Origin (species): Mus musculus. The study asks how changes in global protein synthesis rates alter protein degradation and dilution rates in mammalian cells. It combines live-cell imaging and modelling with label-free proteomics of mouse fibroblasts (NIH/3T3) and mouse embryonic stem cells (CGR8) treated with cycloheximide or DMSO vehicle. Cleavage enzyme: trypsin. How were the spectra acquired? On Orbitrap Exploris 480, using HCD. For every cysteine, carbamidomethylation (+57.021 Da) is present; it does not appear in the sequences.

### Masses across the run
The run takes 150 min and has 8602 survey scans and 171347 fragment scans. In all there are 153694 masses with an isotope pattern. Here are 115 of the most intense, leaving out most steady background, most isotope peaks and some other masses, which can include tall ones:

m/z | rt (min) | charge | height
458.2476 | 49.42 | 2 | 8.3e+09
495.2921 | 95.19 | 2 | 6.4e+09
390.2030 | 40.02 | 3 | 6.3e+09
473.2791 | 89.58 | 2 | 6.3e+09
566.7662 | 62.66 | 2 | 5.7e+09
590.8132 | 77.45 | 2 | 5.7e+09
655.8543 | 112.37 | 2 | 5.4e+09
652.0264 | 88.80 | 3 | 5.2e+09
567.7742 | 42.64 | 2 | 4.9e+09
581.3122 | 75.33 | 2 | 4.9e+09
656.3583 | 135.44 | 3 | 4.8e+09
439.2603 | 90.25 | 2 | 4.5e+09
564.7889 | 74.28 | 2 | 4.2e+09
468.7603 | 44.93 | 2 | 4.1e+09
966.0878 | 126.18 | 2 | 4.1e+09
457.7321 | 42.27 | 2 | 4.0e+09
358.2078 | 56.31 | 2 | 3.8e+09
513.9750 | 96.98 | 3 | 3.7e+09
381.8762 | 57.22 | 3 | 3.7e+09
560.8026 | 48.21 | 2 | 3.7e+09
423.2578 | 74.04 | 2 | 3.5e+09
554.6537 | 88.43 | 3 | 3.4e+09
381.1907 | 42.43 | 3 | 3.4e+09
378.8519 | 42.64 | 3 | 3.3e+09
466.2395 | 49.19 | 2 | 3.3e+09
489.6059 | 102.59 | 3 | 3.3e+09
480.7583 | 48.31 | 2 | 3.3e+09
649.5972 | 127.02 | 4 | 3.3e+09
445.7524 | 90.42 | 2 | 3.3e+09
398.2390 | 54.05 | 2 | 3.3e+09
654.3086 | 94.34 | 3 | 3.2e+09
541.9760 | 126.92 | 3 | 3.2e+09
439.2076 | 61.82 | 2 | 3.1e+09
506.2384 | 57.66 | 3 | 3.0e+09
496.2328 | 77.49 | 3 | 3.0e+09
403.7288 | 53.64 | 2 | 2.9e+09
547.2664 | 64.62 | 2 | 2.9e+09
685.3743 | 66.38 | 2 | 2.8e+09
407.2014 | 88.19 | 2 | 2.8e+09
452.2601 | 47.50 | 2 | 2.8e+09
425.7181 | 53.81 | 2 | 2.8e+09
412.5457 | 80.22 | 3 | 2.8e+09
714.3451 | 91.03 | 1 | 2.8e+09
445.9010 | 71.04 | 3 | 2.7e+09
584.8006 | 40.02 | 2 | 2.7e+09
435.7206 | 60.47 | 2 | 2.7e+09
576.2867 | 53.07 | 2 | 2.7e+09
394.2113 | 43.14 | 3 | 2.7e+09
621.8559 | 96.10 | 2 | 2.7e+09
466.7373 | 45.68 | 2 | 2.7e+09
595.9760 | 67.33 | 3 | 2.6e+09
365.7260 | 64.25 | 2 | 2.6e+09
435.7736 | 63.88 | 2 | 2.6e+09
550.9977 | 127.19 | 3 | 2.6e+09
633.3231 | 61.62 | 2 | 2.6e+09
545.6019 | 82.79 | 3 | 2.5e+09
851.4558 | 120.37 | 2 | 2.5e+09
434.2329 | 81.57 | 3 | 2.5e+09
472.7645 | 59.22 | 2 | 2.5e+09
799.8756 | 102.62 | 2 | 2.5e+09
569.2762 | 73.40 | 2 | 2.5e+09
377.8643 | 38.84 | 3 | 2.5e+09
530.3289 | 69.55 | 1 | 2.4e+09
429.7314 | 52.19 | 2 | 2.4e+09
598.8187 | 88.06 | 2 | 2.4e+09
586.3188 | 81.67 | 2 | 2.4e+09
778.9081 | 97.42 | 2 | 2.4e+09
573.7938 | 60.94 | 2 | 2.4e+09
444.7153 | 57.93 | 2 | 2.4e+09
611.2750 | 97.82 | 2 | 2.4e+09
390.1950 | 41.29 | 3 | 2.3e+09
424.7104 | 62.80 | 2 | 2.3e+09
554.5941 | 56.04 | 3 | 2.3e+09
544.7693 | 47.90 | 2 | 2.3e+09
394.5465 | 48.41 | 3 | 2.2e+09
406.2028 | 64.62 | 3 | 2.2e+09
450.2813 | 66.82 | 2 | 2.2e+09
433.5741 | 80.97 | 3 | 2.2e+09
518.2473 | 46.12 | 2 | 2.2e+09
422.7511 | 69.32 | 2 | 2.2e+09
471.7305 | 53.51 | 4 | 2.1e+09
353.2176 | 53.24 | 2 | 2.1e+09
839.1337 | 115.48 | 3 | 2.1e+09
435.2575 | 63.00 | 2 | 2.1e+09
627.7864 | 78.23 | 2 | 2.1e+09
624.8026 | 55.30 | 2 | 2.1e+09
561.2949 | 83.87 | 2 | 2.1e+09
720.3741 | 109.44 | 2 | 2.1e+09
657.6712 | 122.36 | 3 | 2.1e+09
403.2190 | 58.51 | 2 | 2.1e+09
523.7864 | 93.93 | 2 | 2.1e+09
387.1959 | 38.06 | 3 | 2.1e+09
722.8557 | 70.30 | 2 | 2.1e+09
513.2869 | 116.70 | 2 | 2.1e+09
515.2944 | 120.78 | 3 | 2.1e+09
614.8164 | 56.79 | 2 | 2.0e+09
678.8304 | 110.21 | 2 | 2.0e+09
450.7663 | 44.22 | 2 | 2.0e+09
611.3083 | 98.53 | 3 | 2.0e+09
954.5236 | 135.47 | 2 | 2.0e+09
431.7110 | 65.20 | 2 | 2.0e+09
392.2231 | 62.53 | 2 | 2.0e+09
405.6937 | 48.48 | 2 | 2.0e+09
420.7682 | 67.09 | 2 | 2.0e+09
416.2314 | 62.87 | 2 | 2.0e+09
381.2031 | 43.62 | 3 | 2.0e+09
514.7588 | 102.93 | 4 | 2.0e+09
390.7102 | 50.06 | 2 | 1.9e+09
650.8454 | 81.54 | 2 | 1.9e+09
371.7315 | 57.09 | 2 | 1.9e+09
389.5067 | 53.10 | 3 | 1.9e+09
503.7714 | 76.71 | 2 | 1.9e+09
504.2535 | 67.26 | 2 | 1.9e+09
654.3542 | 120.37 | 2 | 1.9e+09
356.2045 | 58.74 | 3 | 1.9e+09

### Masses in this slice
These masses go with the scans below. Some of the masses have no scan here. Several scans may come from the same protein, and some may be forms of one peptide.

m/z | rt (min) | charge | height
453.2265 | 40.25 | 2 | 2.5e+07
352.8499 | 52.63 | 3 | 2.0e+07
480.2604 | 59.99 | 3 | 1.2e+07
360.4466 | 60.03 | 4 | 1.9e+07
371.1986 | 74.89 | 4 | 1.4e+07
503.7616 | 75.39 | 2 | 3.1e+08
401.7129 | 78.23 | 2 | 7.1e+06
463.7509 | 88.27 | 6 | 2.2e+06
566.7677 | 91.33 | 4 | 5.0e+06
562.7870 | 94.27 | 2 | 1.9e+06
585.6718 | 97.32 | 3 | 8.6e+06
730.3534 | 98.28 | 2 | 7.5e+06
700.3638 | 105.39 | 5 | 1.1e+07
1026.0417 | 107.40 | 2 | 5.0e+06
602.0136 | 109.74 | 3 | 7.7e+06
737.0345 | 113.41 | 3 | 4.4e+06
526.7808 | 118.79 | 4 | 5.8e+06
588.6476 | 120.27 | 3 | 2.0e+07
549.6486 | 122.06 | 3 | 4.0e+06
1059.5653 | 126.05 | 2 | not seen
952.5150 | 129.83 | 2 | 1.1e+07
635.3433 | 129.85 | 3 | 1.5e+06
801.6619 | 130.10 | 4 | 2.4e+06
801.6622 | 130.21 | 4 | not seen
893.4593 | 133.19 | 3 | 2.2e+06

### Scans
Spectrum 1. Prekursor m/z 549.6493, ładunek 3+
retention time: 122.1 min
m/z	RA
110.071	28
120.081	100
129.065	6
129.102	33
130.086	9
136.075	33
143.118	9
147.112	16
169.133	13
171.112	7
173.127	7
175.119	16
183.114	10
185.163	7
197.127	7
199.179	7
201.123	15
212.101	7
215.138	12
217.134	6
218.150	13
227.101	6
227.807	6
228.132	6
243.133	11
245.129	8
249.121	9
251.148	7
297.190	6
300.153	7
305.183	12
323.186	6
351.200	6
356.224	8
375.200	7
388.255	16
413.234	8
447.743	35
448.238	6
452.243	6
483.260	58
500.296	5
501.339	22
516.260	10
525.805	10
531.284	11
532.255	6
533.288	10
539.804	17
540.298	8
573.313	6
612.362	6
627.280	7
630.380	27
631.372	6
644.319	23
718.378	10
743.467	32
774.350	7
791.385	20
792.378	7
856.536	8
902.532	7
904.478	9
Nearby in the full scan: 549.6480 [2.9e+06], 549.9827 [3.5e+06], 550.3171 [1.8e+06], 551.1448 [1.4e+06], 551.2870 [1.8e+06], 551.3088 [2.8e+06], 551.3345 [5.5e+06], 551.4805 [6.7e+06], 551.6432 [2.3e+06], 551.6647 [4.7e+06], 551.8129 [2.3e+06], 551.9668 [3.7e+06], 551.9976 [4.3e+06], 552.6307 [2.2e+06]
Suggested sequence: KNICQFLIEIGLAK
Conf.: 0.99
From: Eukaryotic translation initiation factor 1 (Eif1, P48024)
What each peak is:
* 120.081 = imm(F)
* 129.102 = y1-H2O
* 130.086 = y1-NH3
* 143.118 = int IG-CO
* 147.112 = y1
* 171.112 = int IG
* 201.123 = y2-NH3
* 215.138 = int IE-CO
* 218.150 = y2
* 228.132 = int NI
* 243.133 = int IE
* 300.153 = int EIG
* 356.224 = b3
* 388.255 = y4
* 501.339 = y5
* 516.260 = b4
* 630.380 = y6
* 644.319 = b5
* 743.467 = y7
* 774.350 = b6-NH3
* 791.385 = b6
* 904.478 = b7

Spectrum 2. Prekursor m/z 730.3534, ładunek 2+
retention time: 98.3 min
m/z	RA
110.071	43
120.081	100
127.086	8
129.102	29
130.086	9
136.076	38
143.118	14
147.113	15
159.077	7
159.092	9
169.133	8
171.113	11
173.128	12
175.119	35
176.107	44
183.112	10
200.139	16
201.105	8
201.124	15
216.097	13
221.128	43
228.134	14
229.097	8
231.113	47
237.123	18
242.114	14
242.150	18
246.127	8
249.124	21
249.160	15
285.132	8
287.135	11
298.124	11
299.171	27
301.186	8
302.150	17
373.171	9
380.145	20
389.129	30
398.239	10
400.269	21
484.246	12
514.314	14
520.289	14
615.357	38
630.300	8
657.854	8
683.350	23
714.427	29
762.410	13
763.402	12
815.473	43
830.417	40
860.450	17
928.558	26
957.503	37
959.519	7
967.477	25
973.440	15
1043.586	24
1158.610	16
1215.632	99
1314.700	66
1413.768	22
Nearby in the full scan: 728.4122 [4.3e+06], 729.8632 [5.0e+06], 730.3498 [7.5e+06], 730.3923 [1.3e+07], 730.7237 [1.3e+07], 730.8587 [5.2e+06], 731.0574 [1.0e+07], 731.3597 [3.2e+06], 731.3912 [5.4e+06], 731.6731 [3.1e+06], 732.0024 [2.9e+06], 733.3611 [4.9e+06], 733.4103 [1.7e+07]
Suggested sequence: TYDIHFYPTFR
Conf.: 0.99
From: Sulfhydryl oxidase 2 (Qsox2, Q3TMX7)
What each peak is:
* 110.071 = imm(H)
* 120.081 = imm(F)
* 136.076 = imm(Y)
* 175.119 = y1
* 237.123 = a2
* 380.145 = b3
* 484.246 = y7(2+)
* 520.289 = y4
* 683.350 = y5
* 830.417 = y6
* 967.477 = y7

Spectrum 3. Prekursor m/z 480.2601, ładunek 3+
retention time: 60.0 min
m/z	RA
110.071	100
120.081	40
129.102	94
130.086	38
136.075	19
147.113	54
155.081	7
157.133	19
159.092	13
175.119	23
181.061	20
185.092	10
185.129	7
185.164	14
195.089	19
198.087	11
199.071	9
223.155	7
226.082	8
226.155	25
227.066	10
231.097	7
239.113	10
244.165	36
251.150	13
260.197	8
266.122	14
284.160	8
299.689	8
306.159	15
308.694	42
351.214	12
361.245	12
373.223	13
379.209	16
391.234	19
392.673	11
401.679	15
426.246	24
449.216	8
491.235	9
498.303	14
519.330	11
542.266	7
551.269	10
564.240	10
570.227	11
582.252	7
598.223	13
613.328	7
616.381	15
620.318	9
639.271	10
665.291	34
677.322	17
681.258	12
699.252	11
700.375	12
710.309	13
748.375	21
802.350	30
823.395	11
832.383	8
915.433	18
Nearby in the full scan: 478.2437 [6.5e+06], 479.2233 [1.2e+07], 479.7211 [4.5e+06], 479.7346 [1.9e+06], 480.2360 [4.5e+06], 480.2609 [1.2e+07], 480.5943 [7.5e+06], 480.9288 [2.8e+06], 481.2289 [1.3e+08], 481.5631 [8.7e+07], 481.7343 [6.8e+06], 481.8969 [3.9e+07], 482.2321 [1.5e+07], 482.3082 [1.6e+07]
Suggested sequence: LAGHLSEDPKFPK
Conf.: 0.99
From: Sulfhydryl oxidase 2 (Qsox2, Q3TMX7)
What each peak is:
* 110.071 = imm(H)
* 120.081 = imm(F)
* 129.102 = y1-H2O
* 130.086 = y1-NH3
* 147.113 = y1
* 157.133 = a2
* 185.129 = b2
* 226.155 = y2-H2O
* 244.165 = y2
* 308.694 = y5(2+)
* 351.214 = a4
* 373.223 = y3-H2O
* 379.209 = b4
* 391.234 = y3
* 519.330 = y4
* 616.381 = y5
* 823.395 = b8
Probable second peptide in the scan: QDPSVLHTEEMR/3 at m/z 481.23, with y1 175.119, y2 306.159, y4 564.240, y5 665.291, y6 802.350, y7 915.433

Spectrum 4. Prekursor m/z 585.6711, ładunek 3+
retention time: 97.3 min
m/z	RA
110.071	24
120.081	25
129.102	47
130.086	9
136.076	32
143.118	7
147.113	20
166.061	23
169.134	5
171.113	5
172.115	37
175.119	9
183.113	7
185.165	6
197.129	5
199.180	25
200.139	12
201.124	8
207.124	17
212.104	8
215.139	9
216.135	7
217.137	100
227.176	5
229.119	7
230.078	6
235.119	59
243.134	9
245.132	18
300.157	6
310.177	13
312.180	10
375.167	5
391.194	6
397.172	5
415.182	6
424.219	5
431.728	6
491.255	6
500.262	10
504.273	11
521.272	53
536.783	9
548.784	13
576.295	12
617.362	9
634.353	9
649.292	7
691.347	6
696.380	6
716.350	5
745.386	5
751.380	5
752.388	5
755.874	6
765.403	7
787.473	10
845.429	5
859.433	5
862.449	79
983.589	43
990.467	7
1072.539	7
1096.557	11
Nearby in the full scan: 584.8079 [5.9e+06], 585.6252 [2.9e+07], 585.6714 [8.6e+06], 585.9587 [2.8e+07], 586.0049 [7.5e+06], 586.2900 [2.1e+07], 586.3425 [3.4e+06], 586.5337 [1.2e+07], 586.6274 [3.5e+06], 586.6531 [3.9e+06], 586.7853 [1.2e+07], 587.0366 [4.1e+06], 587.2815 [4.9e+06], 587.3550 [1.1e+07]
Suggested sequence: LLNDTSKPVGLLLSER
Conf.: 0.90
From: BRCA2 and CDKN1A-interacting protein (Bccip, Q9CWI3)
What each peak is:
* 175.119 = y1
* 199.180 = a2
* 227.176 = b2
* 391.194 = y3
* 504.273 = y4
* 617.362 = y5
* 787.473 = y7
* 983.589 = y9
Probable second peptide in the scan: MLEGLDPHPMLPNYK/3 at m/z 585.63, with y1 147.113, b2 245.132, y2 310.177, y3 424.219, y4 521.272, y5 634.353, y7 862.449, b9 990.467, y9 1096.557

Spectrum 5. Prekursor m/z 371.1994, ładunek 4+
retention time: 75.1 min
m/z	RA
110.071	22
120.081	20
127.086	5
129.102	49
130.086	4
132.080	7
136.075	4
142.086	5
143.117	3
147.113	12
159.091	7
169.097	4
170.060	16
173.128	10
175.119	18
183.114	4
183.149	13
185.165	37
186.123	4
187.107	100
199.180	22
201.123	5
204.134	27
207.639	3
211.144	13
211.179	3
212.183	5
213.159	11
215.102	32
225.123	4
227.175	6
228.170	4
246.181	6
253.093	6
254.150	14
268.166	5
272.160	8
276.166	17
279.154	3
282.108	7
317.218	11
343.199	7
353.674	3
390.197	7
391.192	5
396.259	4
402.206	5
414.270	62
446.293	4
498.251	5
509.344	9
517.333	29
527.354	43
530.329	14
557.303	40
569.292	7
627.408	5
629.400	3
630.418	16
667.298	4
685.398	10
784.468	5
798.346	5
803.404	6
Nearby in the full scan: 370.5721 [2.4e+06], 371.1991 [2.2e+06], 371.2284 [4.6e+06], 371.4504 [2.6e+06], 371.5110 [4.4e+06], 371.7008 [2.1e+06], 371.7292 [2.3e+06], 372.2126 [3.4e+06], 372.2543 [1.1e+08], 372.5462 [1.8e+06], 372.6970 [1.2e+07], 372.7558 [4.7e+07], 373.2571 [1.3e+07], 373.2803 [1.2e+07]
Suggested sequence: LSLHDIPHAHWR
Conf.: 0.90
From: Netrin receptor UNC5B (Unc5b, Q8K1S3)
What each peak is:
* 110.071 = imm(H)
* 159.091 = imm(W)
* 173.128 = a2
* 175.119 = y1
* 183.114 = b2-H2O
* 201.123 = b2
* 353.674 = y5(2+)
* 390.197 = y9(3+)
* 402.206 = y6(2+)
* 498.251 = y3
* 569.292 = y4
* 803.404 = y6

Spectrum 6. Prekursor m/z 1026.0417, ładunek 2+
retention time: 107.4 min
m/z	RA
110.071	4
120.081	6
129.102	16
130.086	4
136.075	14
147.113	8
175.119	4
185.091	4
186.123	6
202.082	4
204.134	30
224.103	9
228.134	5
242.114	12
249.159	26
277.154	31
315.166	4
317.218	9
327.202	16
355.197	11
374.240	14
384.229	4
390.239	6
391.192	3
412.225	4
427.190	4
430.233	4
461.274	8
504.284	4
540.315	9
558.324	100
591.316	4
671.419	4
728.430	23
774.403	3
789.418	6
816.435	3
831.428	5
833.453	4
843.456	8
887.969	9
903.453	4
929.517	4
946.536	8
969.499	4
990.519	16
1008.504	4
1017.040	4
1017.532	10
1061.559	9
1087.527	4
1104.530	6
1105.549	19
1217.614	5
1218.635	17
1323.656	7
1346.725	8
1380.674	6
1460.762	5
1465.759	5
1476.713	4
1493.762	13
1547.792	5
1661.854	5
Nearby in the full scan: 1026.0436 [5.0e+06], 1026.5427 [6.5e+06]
Suggested sequence: LYLNSNKLDFDGLPSGIGK
Conf.: 0.99
From: Protein flightless-1 homolog (Flii, Q9JJ28)
What each peak is:
* 120.081 = imm(F)
* 129.102 = y1-H2O
* 130.086 = y1-NH3
* 136.075 = imm(Y)
* 147.113 = y1
* 185.091 = int PS
* 186.123 = y2-H2O
* 202.082 = int NS
* 204.134 = y2
* 224.103 = int PSG-H2O
* 228.134 = int LN
* 242.114 = int PSG
* 249.159 = a2
* 277.154 = b2
* 315.166 = int LNS
* 317.218 = y3
* 355.197 = int GLPS
* 374.240 = y4
* 390.239 = b3
* 461.274 = y5
* 504.284 = b4
* 540.315 = y6-H2O
* 558.324 = y6
* 591.316 = b5
* 728.430 = y8
* 774.403 = y15(2+)
* 831.428 = y16(2+)
* 833.453 = b7
* 843.456 = y9
* 887.969 = y17(2+)
* 929.517 = b8-NH3
* 946.536 = b8
* 969.499 = y18(2+)
* 990.519 = y10
* 1017.040 = prec-H2O(2+)
* 1017.532 = prec-NH3(2+)
* 1061.559 = b9
* 1087.527 = y11-H2O
* 1105.549 = y11
* 1218.635 = y12
* 1323.656 = b11
* 1346.725 = y13
* 1380.674 = b12
* 1460.762 = y14
* 1465.759 = a13
* 1493.762 = b13
* 1547.792 = y15
* 1661.854 = y16

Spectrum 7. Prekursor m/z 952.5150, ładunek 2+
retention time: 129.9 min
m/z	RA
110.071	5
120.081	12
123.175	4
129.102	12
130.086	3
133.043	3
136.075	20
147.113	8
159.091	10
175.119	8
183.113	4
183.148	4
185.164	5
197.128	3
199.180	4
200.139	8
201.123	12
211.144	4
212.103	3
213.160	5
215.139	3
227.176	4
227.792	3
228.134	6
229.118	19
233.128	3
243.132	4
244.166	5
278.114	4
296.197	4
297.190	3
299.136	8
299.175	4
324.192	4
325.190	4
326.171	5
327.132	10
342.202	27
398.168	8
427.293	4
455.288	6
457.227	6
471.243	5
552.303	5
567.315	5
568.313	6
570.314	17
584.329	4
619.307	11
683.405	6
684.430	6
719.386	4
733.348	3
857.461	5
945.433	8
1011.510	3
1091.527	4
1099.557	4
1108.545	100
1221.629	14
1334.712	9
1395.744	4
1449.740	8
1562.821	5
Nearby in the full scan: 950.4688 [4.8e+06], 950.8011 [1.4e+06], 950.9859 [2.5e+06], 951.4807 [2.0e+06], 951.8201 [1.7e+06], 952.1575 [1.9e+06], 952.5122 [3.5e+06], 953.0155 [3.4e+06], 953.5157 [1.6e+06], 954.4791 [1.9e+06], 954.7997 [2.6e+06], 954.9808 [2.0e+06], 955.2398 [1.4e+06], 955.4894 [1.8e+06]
Suggested sequence: EVILDLIPYENIMVSR
Conf.: 0.99
From: Sulfhydryl oxidase 2 (Qsox2, Q3TMX7)
What each peak is:
* 136.075 = imm(Y)
* 175.119 = y1
* 183.148 = int IP-CO
* 185.164 = int VI-CO
* 199.180 = int IL-CO
* 200.139 = int NI-CO
* 201.123 = a2
* 211.144 = int IP
* 213.160 = int VI
* 227.176 = int IL
* 228.134 = int NI
* 229.118 = b2
* 324.192 = b3-H2O
* 342.202 = b3
* 427.293 = a4
* 455.288 = b4
* 552.303 = b5-H2O
* 570.314 = b5
* 719.386 = y6
* 1091.527 = y9-NH3
* 1108.545 = y9
* 1221.629 = y10
* 1334.712 = y11
* 1395.744 = b12-NH3
* 1449.740 = y12
* 1562.821 = y13

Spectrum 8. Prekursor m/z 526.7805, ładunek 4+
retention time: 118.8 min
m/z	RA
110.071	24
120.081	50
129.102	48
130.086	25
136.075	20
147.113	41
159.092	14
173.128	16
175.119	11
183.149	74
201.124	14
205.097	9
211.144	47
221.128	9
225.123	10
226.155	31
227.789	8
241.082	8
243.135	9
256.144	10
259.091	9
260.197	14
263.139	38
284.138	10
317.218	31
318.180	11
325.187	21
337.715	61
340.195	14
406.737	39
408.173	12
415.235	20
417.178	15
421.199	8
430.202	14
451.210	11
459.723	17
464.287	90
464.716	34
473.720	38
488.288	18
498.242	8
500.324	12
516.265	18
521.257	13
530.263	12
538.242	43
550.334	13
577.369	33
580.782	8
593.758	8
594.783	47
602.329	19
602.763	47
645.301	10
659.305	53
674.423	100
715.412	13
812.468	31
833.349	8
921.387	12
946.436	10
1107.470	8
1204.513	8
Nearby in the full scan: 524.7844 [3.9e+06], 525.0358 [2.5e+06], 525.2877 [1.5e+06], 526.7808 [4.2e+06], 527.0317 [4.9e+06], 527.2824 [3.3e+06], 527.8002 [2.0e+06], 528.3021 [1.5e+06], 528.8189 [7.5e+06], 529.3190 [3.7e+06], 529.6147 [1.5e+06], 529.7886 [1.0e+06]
Suggested sequence: IPWHMGHSIEEIPIFGLK
Conf.: 0.99
From: Cleavage and polyadenylation specificity factor subunit 6 (Cpsf6, H3BJW3)
What each peak is:
* 110.071 = imm(H)
* 120.081 = imm(F)
* 129.102 = y1-H2O
* 130.086 = y1-NH3
* 147.113 = y1
* 159.092 = imm(W)
* 173.128 = int SI-CO
* 183.149 = a2
* 201.124 = int SI
* 205.097 = int FG
* 211.144 = b2
* 225.123 = int IE-H2O
* 241.082 = int EE-H2O
* 243.135 = int IE
* 256.144 = int PW-CO
* 259.091 = int EE
* 260.197 = y2
* 284.138 = int PW
* 317.218 = y3
* 318.180 = int IFG
* 337.715 = y6(2+)
* 415.235 = int PIFG
* 421.199 = b7-H2O(2+)
* 430.202 = b7(2+)
* 464.287 = y4
* 464.716 = b8-H2O(2+)
* 473.720 = b8(2+)
* 521.257 = b9-H2O(2+)
* 530.263 = b9(2+)
* 577.369 = y5
* 594.783 = b10(2+)
* 659.305 = b11(2+)
* 674.423 = y6
* 946.436 = b8

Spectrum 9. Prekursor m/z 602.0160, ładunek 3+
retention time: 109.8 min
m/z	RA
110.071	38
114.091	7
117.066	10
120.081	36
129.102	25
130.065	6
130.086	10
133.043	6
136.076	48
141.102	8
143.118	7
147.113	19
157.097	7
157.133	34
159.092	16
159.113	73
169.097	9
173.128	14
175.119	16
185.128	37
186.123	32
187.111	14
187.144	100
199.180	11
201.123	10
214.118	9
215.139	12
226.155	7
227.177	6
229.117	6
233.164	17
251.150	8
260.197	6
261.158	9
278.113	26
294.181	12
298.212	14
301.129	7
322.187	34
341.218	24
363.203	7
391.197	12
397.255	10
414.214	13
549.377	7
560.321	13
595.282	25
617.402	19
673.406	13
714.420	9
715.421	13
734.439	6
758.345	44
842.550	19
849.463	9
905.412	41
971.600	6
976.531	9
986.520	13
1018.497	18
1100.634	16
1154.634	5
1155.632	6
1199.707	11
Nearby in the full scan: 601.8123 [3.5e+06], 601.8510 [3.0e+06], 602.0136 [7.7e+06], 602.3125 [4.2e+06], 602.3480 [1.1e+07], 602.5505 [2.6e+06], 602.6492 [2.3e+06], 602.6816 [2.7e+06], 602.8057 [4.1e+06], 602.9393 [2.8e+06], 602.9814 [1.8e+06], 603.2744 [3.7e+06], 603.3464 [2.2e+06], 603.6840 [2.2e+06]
Suggested sequence: TLGGYLVEEPKPLLFK
Conf.: 0.90
From: Netrin receptor UNC5B (Unc5b, Q8K1S3)
What each peak is:
* 120.081 = imm(F)
* 129.102 = y1-H2O
* 130.086 = y1-NH3
* 136.076 = imm(Y)
* 147.113 = y1
* 187.144 = a2
* 215.139 = b2
* 278.113 = int GGY
* 294.181 = y2
* 391.197 = int LGGY
* 549.377 = int PKPLL
* 617.402 = y5
* 842.550 = y7
* 971.600 = y8
* 1100.634 = y9
* 1199.707 = y10

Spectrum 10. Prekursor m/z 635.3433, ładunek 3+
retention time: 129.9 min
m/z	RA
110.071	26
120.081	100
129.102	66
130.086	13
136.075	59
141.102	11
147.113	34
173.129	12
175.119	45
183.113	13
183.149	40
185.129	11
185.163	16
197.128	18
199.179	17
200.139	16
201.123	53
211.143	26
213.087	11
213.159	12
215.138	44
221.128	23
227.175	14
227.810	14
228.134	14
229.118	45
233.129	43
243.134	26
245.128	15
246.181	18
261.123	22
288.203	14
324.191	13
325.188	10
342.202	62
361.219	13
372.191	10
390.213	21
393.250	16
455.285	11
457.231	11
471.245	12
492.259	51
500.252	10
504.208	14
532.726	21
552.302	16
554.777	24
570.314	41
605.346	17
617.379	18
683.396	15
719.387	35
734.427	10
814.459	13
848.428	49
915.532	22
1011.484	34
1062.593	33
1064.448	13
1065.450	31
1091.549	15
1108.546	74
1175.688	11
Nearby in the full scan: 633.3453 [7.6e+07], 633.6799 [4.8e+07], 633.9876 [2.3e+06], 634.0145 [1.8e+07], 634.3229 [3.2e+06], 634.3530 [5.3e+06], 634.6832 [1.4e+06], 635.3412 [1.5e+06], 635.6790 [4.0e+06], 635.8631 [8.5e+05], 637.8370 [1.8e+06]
The same neutral mass as scan 7, in a different charge state and at about the same time. The peaks in common include scan 7's b2, b3, b4, b5, y1, y6 and y9.
Suggested sequence: EVILDLIPYENIMVSR
Conf.: 0.99
From: Sulfhydryl oxidase 2 (Qsox2, Q3TMX7)
What each peak is:
* 136.075 = imm(Y)
* 175.119 = y1
* 183.149 = int IP-CO
* 185.163 = int VI-CO
* 199.179 = int IL-CO
* 200.139 = int NI-CO
* 201.123 = a2
* 211.143 = int IP
* 213.159 = int VI
* 227.175 = int IL
* 228.134 = int NI
* 229.118 = b2
* 233.129 = int PY-CO
* 261.123 = int PY
* 324.191 = b3-H2O
* 342.202 = b3
* 361.219 = y3
* 455.285 = b4
* 492.259 = y4
* 504.208 = int PYEN
* 552.302 = b5-H2O
* 554.777 = y9(2+)
* 570.314 = b5
* 605.346 = y5
* 683.396 = b6
* 719.387 = y6
* 848.428 = y7
* 1011.484 = y8
* 1108.546 = y9

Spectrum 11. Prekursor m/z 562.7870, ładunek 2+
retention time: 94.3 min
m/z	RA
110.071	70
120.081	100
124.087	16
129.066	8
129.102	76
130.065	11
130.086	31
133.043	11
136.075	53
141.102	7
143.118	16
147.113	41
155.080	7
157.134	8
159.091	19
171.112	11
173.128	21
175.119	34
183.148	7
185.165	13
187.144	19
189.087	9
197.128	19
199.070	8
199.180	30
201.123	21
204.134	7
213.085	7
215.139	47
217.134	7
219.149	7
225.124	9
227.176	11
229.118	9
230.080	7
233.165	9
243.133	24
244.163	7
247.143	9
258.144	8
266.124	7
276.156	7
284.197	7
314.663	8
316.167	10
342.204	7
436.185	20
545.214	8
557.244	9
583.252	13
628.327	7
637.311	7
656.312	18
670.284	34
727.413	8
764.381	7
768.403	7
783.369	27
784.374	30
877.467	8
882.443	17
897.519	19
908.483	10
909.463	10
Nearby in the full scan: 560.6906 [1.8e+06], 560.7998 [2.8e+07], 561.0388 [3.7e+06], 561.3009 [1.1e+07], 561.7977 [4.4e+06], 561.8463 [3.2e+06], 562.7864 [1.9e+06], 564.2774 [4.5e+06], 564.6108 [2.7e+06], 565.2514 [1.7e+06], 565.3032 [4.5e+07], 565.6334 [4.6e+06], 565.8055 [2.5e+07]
Suggested sequence: ELVLSFCEK
Conf.: 0.99
From: BRCA2 and CDKN1A-interacting protein (Bccip, Q9CWI3)
What each peak is:
* 120.081 = imm(F)
* 129.102 = y1-H2O
* 130.086 = y1-NH3
* 133.043 = imm(C(cam))
* 147.113 = y1
* 215.139 = a2
* 225.124 = b2-H2O
* 243.133 = b2
* 258.144 = y2-H2O
* 276.156 = y2
* 342.204 = b3
* 436.185 = y3
* 583.252 = y4
* 670.284 = y5
* 783.369 = y6
* 882.443 = y7

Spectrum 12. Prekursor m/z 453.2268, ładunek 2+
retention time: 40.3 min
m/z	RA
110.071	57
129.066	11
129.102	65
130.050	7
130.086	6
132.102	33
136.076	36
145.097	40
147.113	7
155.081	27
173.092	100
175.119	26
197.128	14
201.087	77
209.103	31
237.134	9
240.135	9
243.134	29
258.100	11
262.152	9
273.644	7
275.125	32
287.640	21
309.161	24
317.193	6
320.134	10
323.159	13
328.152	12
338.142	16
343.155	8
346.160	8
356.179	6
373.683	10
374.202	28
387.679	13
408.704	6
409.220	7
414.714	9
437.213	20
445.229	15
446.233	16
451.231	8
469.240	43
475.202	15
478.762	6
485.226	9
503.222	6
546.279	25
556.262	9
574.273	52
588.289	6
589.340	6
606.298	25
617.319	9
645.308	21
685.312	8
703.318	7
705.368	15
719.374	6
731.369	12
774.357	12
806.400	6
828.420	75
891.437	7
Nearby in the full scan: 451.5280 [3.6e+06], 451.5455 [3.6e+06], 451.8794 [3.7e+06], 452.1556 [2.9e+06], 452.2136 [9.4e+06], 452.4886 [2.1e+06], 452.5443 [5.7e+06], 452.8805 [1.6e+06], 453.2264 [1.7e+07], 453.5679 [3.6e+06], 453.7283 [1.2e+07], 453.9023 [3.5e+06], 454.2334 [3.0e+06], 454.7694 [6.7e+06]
Suggested sequence: AEVHHAEL
Conf.: 0.99
From: Stromal cell-derived factor 2 (Sdf2, Q9DCT5)
What each peak is:
* 110.071 = imm(H)
* 132.102 = y1
* 173.092 = a2
* 201.087 = b2
* 209.103 = int HA
* 237.134 = int VH
* 243.134 = y2-H2O
* 275.125 = int HH
* 287.640 = b5(2+)
* 323.159 = b6(2+)
* 346.160 = int HHA
* 387.679 = b7(2+)
* 408.704 = y7-H2O(2+)
* 409.220 = a4
* 437.213 = b4
* 445.229 = int VHHA
* 451.231 = y4-H2O
* 469.240 = y4
* 475.202 = int HHAE
* 546.279 = a5
* 556.262 = b5-H2O
* 574.273 = b5
* 588.289 = y5-H2O
* 606.298 = y5
* 617.319 = a6
* 645.308 = b6
* 705.368 = y6
* 774.357 = b7
Probable second peptide in the scan: TATEKPGVEEAAR/3 at m/z 453.57, with y1 175.119, y3 317.193, y4 446.233, y7 731.369, y8 828.420

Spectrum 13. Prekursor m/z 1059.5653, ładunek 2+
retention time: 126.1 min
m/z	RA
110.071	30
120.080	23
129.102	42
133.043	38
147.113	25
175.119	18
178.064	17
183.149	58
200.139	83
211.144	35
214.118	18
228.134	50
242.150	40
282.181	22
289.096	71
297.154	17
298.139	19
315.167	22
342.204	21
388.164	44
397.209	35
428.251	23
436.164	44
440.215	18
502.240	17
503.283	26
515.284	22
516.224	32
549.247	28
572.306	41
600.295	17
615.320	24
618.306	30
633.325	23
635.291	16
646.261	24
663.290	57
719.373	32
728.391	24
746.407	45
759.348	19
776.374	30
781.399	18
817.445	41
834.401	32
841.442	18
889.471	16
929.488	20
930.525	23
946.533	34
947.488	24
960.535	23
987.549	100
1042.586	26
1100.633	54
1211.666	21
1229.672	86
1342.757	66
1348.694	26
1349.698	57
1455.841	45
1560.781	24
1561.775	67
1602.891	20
Suggested sequence: NICQFLIEIGLAKDDQLK
Conf.: 0.99
From: Eukaryotic translation initiation factor 1 (Eif1, P48024)
What each peak is:
* 120.080 = imm(F)
* 129.102 = y1-H2O
* 133.043 = imm(C(cam))
* 147.113 = y1
* 200.139 = a2
* 228.134 = b2
* 242.150 = int QL
* 289.096 = int CQ
* 315.167 = int AKD
* 388.164 = b3
* 428.251 = int LAKD
* 436.164 = int CQF
* 503.283 = y4
* 516.224 = b4
* 549.247 = int ICQF
* 600.295 = y5-H2O
* 618.306 = y5
* 646.261 = b5-NH3
* 663.290 = b5
* 728.391 = y6-H2O
* 746.407 = y6
* 759.348 = b6-NH3
* 776.374 = b6
* 817.445 = y7
* 930.525 = y8
* 987.549 = y9
* 1100.633 = y10
* 1211.666 = y11-H2O
* 1229.672 = y11
* 1342.757 = y12
* 1455.841 = y13
* 1602.891 = y14

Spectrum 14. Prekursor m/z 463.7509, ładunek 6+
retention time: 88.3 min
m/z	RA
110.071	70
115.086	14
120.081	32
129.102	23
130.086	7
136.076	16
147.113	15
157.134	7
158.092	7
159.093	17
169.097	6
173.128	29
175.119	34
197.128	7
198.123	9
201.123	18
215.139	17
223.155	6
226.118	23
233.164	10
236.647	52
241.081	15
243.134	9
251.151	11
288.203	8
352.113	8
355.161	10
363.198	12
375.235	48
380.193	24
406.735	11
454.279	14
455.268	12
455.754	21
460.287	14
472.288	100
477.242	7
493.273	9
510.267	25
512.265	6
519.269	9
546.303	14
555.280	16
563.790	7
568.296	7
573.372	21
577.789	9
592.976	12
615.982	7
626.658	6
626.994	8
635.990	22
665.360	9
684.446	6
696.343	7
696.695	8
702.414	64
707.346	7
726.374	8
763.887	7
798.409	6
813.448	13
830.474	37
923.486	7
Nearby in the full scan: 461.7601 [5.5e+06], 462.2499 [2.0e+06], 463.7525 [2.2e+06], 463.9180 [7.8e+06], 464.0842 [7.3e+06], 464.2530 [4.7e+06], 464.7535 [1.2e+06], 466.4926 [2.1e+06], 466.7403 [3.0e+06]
Suggested sequence: LEHLSVSHNHLTTLHGELSSLPSLR
Conf.: 0.90
From: Protein flightless-1 homolog (Flii, Q9JJ28)
What each peak is:
* 110.071 = imm(H)
* 158.092 = y1-NH3
* 173.128 = int LS-CO
* 175.119 = y1
* 201.123 = int LS
* 215.139 = a2
* 223.155 = int HL-CO
* 236.647 = y4(2+)
* 243.134 = b2
* 251.151 = int HL
* 288.203 = y2
* 375.235 = y3
* 380.193 = b3
* 454.279 = y4-H2O
* 472.288 = y4
* 493.273 = b4
* 577.789 = b10(2+)
* 592.976 = b16(3+)
* 635.990 = b17(3+)
* 726.374 = b13-H2O(2+)

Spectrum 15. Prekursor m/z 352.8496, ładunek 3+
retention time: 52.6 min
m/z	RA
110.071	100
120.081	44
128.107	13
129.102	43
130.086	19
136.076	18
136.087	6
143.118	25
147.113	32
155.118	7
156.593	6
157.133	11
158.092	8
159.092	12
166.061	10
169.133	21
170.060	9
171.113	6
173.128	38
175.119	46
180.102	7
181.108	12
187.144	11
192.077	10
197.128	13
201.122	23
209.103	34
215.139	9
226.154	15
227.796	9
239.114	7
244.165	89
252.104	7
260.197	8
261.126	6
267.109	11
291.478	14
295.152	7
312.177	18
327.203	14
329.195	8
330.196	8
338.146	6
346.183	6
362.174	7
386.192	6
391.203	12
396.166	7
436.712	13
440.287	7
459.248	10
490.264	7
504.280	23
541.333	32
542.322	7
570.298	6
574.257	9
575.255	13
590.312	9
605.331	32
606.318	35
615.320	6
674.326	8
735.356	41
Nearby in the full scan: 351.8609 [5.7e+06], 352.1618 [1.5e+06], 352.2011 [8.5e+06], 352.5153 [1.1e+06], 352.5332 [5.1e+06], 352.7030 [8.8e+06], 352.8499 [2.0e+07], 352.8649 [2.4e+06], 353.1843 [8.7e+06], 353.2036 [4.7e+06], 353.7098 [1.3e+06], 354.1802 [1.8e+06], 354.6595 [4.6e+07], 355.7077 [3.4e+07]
Suggested sequence: LAHEFFHR
Conf.: 0.99
From: Probable arginine--tRNA ligase, mitochondrial (Rars2, Q3U186)
What each peak is:
* 110.071 = imm(H)
* 120.081 = imm(F)
* 156.593 = y2(2+)
* 157.133 = a2
* 158.092 = y1-NH3
* 175.119 = y1
* 291.478 = y6(3+)
* 295.152 = y2-NH3
* 312.177 = y2
* 338.146 = int AHE
* 436.712 = y6(2+)
* 459.248 = y3
* 606.318 = y4
* 735.356 = y5

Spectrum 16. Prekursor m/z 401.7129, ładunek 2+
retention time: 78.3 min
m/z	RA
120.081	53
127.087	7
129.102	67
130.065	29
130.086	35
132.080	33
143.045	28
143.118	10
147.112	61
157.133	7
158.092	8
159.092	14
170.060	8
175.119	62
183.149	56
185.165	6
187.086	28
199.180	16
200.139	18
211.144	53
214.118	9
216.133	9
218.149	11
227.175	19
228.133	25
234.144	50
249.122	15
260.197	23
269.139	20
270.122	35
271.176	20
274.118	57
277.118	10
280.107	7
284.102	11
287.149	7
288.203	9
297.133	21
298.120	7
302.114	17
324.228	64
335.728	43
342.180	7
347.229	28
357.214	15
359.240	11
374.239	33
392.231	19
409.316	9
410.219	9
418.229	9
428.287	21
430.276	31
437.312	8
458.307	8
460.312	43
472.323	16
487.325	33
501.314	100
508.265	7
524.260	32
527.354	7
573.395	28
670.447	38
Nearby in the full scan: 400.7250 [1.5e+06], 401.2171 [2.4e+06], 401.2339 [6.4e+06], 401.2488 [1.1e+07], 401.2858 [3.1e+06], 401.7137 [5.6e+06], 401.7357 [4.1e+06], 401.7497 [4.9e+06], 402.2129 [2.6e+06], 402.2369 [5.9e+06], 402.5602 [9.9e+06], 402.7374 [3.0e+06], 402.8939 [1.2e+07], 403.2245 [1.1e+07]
Suggested sequence: DWAAAIR
Conf.: 0.98
From: Sulfhydryl oxidase 2 (Qsox2, Q3TMX7)
What each peak is:
* 158.092 = y1-NH3
* 159.092 = imm(W)
* 175.119 = y1
* 214.118 = int AAA
* 271.176 = y2-NH3
* 274.118 = a2
* 284.102 = b2-H2O
* 288.203 = y2
* 302.114 = b2
* 359.240 = y3
* 430.276 = y4
* 501.314 = y5
Probable second peptide in the scan: MPILISK/2 at m/z 401.25, with y1 147.112, y2 234.144, y3 347.229, y4 460.312, y5 573.395, y6 670.447

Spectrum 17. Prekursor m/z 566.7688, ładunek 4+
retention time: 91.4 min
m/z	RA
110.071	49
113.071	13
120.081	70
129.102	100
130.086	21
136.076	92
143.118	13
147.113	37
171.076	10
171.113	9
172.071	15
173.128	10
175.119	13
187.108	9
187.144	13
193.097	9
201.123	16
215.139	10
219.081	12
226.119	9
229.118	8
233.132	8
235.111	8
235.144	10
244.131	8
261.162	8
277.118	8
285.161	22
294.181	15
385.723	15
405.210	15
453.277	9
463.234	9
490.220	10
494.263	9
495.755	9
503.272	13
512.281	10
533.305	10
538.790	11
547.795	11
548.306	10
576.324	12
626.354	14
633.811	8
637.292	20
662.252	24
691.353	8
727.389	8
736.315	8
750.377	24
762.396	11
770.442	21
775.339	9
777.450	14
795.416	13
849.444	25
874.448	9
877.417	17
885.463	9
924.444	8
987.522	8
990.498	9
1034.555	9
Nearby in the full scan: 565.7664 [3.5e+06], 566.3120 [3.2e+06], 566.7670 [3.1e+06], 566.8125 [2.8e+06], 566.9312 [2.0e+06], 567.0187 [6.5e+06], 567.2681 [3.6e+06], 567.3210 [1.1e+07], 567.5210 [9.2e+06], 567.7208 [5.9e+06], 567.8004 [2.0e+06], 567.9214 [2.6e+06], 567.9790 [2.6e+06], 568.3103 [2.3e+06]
Suggested sequence: YVDKDDVYFELDADKICR
Conf.: 0.90
From: Sister chromatid cohesion protein DCC1 (DSCC1, Q14AI0)
What each peak is:
* 120.081 = imm(F)
* 136.076 = imm(Y)
* 175.119 = y1
* 235.144 = a2
* 495.755 = y8(2+)
* 576.324 = y4
* 633.811 = y10(2+)
* 691.353 = y5
* 736.315 = b6
* 762.396 = y6
* 877.417 = y7
* 990.498 = y8
Probable second peptide in the scan: HFDFDLEDFKGNSK/3 at m/z 566.93, with y1 147.113, y4 405.210, y5 533.305, b5 662.252, b6 775.339, y8 924.444

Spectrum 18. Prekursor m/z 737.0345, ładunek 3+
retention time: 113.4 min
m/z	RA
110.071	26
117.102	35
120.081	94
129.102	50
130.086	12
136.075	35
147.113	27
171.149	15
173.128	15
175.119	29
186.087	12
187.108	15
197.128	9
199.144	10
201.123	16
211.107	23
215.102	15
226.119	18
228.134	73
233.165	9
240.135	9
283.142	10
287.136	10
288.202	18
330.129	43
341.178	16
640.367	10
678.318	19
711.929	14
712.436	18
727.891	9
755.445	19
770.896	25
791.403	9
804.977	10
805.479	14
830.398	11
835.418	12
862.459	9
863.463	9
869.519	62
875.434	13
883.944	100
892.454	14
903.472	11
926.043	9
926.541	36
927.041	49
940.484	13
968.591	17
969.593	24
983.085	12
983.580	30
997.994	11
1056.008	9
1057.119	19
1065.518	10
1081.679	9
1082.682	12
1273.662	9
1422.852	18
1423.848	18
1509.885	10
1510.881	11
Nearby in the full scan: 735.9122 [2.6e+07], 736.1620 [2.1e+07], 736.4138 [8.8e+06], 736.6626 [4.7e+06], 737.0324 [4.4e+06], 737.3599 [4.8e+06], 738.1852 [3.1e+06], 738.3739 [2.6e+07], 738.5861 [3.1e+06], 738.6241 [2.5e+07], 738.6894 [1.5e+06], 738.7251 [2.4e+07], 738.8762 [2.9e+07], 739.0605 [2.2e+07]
Suggested sequence: VDDLPEGTQDRFNSLFSLR
Conf.: 0.90
From: Sister chromatid cohesion protein DCC1 (DSCC1, Q14AI0)
What each peak is:
* 120.081 = imm(F)
* 175.119 = y1
* 187.108 = a2
* 215.102 = b2
* 287.136 = int GTQ
* 288.202 = y2
* 330.129 = b3
* 678.318 = b12-H2O(2+)
* 770.896 = y13(2+)
* 835.418 = y14(2+)
* 875.434 = y15-NH3(2+)
* 883.944 = y15(2+)
* 940.484 = y16(2+)
* 997.994 = y17(2+)

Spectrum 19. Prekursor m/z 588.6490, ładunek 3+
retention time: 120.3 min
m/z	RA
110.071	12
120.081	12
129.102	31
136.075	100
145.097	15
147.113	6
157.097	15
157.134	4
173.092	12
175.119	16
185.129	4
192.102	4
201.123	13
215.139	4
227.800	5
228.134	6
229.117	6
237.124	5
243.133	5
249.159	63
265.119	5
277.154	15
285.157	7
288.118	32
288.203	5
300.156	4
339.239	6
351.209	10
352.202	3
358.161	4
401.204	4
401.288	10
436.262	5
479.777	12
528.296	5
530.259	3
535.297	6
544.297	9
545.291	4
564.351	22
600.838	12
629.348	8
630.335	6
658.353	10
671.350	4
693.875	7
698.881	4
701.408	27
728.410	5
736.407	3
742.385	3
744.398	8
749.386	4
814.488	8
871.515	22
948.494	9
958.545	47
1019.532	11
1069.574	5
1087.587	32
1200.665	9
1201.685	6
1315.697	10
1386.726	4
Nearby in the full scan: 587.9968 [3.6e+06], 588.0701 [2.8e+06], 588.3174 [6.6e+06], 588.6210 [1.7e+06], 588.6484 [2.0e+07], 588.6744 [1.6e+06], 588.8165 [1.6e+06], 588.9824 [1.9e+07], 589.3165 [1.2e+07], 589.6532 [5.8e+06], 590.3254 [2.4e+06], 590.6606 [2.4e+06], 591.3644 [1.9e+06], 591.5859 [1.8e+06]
Suggested sequence: LYTADLESGLHYLLR
Conf.: 0.99
From: Sulfhydryl oxidase 2 (Qsox2, Q3TMX7)
What each peak is:
* 110.071 = imm(H)
* 136.075 = imm(Y)
* 145.097 = int TA-CO
* 173.092 = int TA
* 175.119 = y1
* 201.123 = int DL-CO
* 215.139 = int LE-CO
* 229.117 = int DL
* 237.124 = int YT-CO
* 243.133 = int LE
* 249.159 = a2
* 265.119 = int YT
* 277.154 = b2
* 288.118 = int TAD
* 288.203 = y2
* 300.156 = int ADL
* 351.209 = y5(2+)
* 358.161 = int DLE
* 401.204 = int TADL
* 401.288 = y3
* 436.262 = y7(2+)
* 479.777 = y8(2+)
* 535.297 = y9-H2O(2+)
* 544.297 = y9(2+)
* 564.351 = y4
* 600.838 = y10(2+)
* 658.353 = y11(2+)
* 693.875 = y12(2+)
* 701.408 = y5
* 744.398 = y13(2+)
* 814.488 = y6
* 871.515 = y7
* 958.545 = y8
* 1069.574 = y9-H2O
* 1087.587 = y9
* 1200.665 = y10
* 1315.697 = y11
* 1386.726 = y12

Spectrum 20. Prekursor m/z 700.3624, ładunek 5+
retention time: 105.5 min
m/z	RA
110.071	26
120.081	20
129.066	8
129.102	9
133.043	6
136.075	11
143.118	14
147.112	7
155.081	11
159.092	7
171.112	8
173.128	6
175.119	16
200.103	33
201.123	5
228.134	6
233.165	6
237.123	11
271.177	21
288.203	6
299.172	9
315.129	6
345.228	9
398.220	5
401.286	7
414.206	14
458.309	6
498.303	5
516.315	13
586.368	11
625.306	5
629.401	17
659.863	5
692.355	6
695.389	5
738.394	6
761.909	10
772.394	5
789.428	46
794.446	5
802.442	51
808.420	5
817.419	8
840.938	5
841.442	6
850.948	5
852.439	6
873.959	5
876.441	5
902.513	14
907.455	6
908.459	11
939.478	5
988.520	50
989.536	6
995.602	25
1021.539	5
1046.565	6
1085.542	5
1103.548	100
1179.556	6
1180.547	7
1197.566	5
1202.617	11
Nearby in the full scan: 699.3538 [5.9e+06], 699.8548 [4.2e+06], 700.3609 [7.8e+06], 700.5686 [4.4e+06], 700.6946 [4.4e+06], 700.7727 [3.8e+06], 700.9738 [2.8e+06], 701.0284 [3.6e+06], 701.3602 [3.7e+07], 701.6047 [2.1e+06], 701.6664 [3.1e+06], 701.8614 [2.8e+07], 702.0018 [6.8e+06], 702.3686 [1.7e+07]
Suggested sequence: LFHTLTVQASTHPEALAGTGFEGHPQAVLQAIR
Conf.: 0.90
From: Sulfhydryl oxidase 2 (Qsox2, Q3TMX7)
What each peak is:
* 110.071 = imm(H)
* 120.081 = imm(F)
* 175.119 = y1
* 233.165 = a2
* 271.177 = y2-NH3
* 288.203 = y2
* 299.172 = int VQA
* 398.220 = b3
* 498.303 = y9(2+)
* 659.863 = y12(2+)
* 695.389 = b6-H2O
* 761.909 = y14(2+)
* 794.446 = b7-H2O
* 808.420 = b15-H2O(2+)
* 817.419 = b15(2+)
* 840.938 = y16(2+)
* 841.442 = y16(2+) isotope
* 873.959 = b16(2+)
* 988.520 = b19(2+)
* 995.602 = y9

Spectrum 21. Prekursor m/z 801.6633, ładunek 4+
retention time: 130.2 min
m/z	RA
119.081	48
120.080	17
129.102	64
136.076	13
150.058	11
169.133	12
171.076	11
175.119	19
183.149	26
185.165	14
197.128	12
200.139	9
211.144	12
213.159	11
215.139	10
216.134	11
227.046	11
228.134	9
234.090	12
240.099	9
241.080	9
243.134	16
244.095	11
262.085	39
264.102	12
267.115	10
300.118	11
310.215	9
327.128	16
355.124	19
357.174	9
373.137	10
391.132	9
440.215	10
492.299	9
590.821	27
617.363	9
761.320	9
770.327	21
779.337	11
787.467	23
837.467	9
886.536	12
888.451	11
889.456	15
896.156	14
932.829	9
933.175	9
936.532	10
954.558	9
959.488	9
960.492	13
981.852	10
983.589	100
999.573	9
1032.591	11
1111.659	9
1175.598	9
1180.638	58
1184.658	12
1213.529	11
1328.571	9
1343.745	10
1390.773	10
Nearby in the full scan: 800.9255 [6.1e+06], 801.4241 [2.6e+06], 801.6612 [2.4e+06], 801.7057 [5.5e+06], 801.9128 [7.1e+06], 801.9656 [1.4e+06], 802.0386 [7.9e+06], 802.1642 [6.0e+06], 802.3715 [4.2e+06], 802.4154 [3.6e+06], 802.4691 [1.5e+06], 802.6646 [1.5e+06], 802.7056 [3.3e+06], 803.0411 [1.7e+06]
Relative to scan 4, the neutral mass is about 1448.63 Da heavier. Shared peaks include that scan's y1, y5, y7 and y9.
Suggested sequence: TCEQSMVEQLDKLLNDTSKPVGLLLSER
Conf.: 0.90
From: BRCA2 and CDKN1A-interacting protein (Bccip, Q9CWI3)
What each peak is:
* 175.119 = y1
* 234.090 = a2
* 262.085 = b2
* 391.132 = b3
* 492.299 = y9(2+)
* 617.363 = y5
* 787.467 = y7
* 886.536 = y8
* 983.589 = y9
* 999.573 = y18(2+)
* 1184.658 = y21(2+)

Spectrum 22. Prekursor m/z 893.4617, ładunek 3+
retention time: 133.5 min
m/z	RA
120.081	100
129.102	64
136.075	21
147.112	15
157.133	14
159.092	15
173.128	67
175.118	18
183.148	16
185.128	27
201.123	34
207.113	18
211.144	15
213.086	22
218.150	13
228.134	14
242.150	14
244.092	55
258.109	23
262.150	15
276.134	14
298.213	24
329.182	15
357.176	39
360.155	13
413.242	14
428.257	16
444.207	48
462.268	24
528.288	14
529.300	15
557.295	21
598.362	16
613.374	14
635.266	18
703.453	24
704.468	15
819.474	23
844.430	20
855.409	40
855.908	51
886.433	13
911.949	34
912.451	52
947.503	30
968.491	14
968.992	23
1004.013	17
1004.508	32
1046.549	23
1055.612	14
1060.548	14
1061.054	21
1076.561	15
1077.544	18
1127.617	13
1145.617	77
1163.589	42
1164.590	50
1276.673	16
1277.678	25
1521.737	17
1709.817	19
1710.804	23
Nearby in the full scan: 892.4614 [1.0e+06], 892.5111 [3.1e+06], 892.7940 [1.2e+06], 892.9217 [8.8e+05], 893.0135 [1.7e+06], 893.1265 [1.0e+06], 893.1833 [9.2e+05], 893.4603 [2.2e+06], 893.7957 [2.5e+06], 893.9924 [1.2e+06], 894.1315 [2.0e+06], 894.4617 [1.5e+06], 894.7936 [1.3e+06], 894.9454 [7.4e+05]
Suggested sequence: [Acetyl]-TSFQEVQLQTSNFAHVIFQNVAK
Conf.: 0.60
From: Tax1-binding protein 1 homolog (Tax1bp1, Q3UKC1), if the peptide is right
What each peak is:
* 120.081 = imm(F)
* 129.102 = y1-H2O
* 147.112 = y1
* 201.123 = y2-NH3
* 213.086 = b2-H2O
* 218.150 = y2
* 360.155 = b3-H2O
* 635.266 = b5
* 819.474 = y7
* 1055.612 = y9
Probable second peptide in the scan: SLQDIIAILGMDELSEEDKLTVSR/3 at m/z 892.46, with y1 175.118, y2 262.150, b3 329.182, b4 444.207, y4 462.268, b5 557.295, y9 1076.561, y10 1163.589, y11 1276.673

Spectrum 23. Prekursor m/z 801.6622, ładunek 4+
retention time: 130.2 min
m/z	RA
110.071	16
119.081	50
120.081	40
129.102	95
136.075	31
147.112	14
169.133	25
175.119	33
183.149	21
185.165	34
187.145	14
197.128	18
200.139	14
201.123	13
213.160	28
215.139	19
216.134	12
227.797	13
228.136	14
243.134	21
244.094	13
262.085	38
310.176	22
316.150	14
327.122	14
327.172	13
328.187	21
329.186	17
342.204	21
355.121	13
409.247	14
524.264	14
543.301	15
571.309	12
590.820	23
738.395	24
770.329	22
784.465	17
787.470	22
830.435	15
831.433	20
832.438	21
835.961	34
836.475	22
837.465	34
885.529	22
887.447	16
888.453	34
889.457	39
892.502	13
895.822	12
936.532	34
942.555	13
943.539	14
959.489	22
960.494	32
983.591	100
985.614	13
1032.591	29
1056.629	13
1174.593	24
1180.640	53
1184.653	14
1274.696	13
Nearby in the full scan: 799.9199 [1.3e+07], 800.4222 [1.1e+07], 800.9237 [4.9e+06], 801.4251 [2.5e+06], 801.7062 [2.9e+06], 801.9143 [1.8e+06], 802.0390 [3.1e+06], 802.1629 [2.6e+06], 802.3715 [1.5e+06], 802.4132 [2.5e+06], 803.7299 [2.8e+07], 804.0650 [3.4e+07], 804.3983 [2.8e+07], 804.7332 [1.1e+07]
The same precursor as scan 21 and at about the same time. Shared peaks include that scan's b2, y1, y7, y9 and y21(2+).
Suggested sequence: TCEQSMVEQLDKLLNDTSKPVGLLLSER
Conf.: 0.60
From: BRCA2 and CDKN1A-interacting protein (Bccip, Q9CWI3), if the peptide is right
What each peak is:
* 175.119 = y1
* 262.085 = b2
* 787.470 = y7
* 895.822 = y24(3+)
* 983.591 = y9
* 1184.653 = y21(2+)

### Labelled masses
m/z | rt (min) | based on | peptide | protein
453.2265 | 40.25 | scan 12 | AEVHHAEL | Sdf2
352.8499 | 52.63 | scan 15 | LAHEFFHR | Rars2
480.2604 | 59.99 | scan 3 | LAGHLSEDPKFPK | Qsox2
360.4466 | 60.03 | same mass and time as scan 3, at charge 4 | LAGHLSEDPKFPK | Qsox2
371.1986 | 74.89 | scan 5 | LSLHDIPHAHWR | Unc5b
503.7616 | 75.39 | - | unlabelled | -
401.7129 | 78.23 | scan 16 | DWAAAIR | Qsox2
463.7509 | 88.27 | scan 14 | LEHLSVSHNHLTTLHGELSSLPSLR | Flii
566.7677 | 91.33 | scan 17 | YVDKDDVYFELDADKICR | DSCC1
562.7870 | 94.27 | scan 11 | ELVLSFCEK | Bccip
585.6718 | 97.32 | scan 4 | LLNDTSKPVGLLLSER | Bccip
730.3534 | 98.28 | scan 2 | TYDIHFYPTFR | Qsox2
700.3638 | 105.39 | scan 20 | LFHTLTVQASTHPEALAGTGFEGHPQAVLQAIR | Qsox2
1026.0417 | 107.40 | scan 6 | LYLNSNKLDFDGLPSGIGK | Flii
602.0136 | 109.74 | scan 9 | TLGGYLVEEPKPLLFK | Unc5b
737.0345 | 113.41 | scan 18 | VDDLPEGTQDRFNSLFSLR | DSCC1
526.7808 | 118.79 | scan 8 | IPWHMGHSIEEIPIFGLK | Cpsf6
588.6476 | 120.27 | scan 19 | LYTADLESGLHYLLR | Qsox2
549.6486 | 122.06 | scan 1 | KNICQFLIEIGLAK | Eif1
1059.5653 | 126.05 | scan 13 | NICQFLIEIGLAKDDQLK | Eif1
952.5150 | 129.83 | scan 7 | EVILDLIPYENIMVSR | Qsox2
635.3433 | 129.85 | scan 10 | EVILDLIPYENIMVSR | Qsox2
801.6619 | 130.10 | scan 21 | TCEQSMVEQLDKLLNDTSKPVGLLLSER | Bccip
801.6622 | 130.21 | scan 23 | TCEQSMVEQLDKLLNDTSKPVGLLLSER (uncertain) | Bccip, if the peptide is right
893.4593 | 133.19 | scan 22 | [Acetyl]-TSFQEVQLQTSNFAHVIFQNVAK (uncertain) | Tax1bp1, if the peptide is right

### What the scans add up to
- Scans 1 and 13: 2 peptides of Eukaryotic translation initiation factor 1 (Eif1, P48024). These scans cover residues 91-109 of its 113 residues.
- Scans 2, 3, 7, 10, 16, 19 and 20: 6 peptides of Sulfhydryl oxidase 2 (Qsox2, Q3TMX7). These scans cover residues 104-110, 127-137, 219-234, 316-330, 429-461 and 509-521 of its 692 residues.
- Scans 4, 11 and 21: 3 peptides of BRCA2 and CDKN1A-interacting protein (Bccip, Q9CWI3). These scans cover residues 149-185 of its 316 residues. Scan 23 may belong here too.
- Scans 5 and 9: 2 peptides of Netrin receptor UNC5B (Unc5b, Q8K1S3). These scans cover residues 733-748 and 756-767 of its 945 residues.
- Scans 6 and 14: 2 peptides of Protein flightless-1 homolog (Flii, Q9JJ28). These scans cover residues 58-82 and 297-315 of its 1271 residues.
- Scans 17 and 18: 2 peptides of Sister chromatid cohesion protein DCC1 (DSCC1, Q14AI0). These scans cover residues 259-276 and 333-351 of its 399 residues.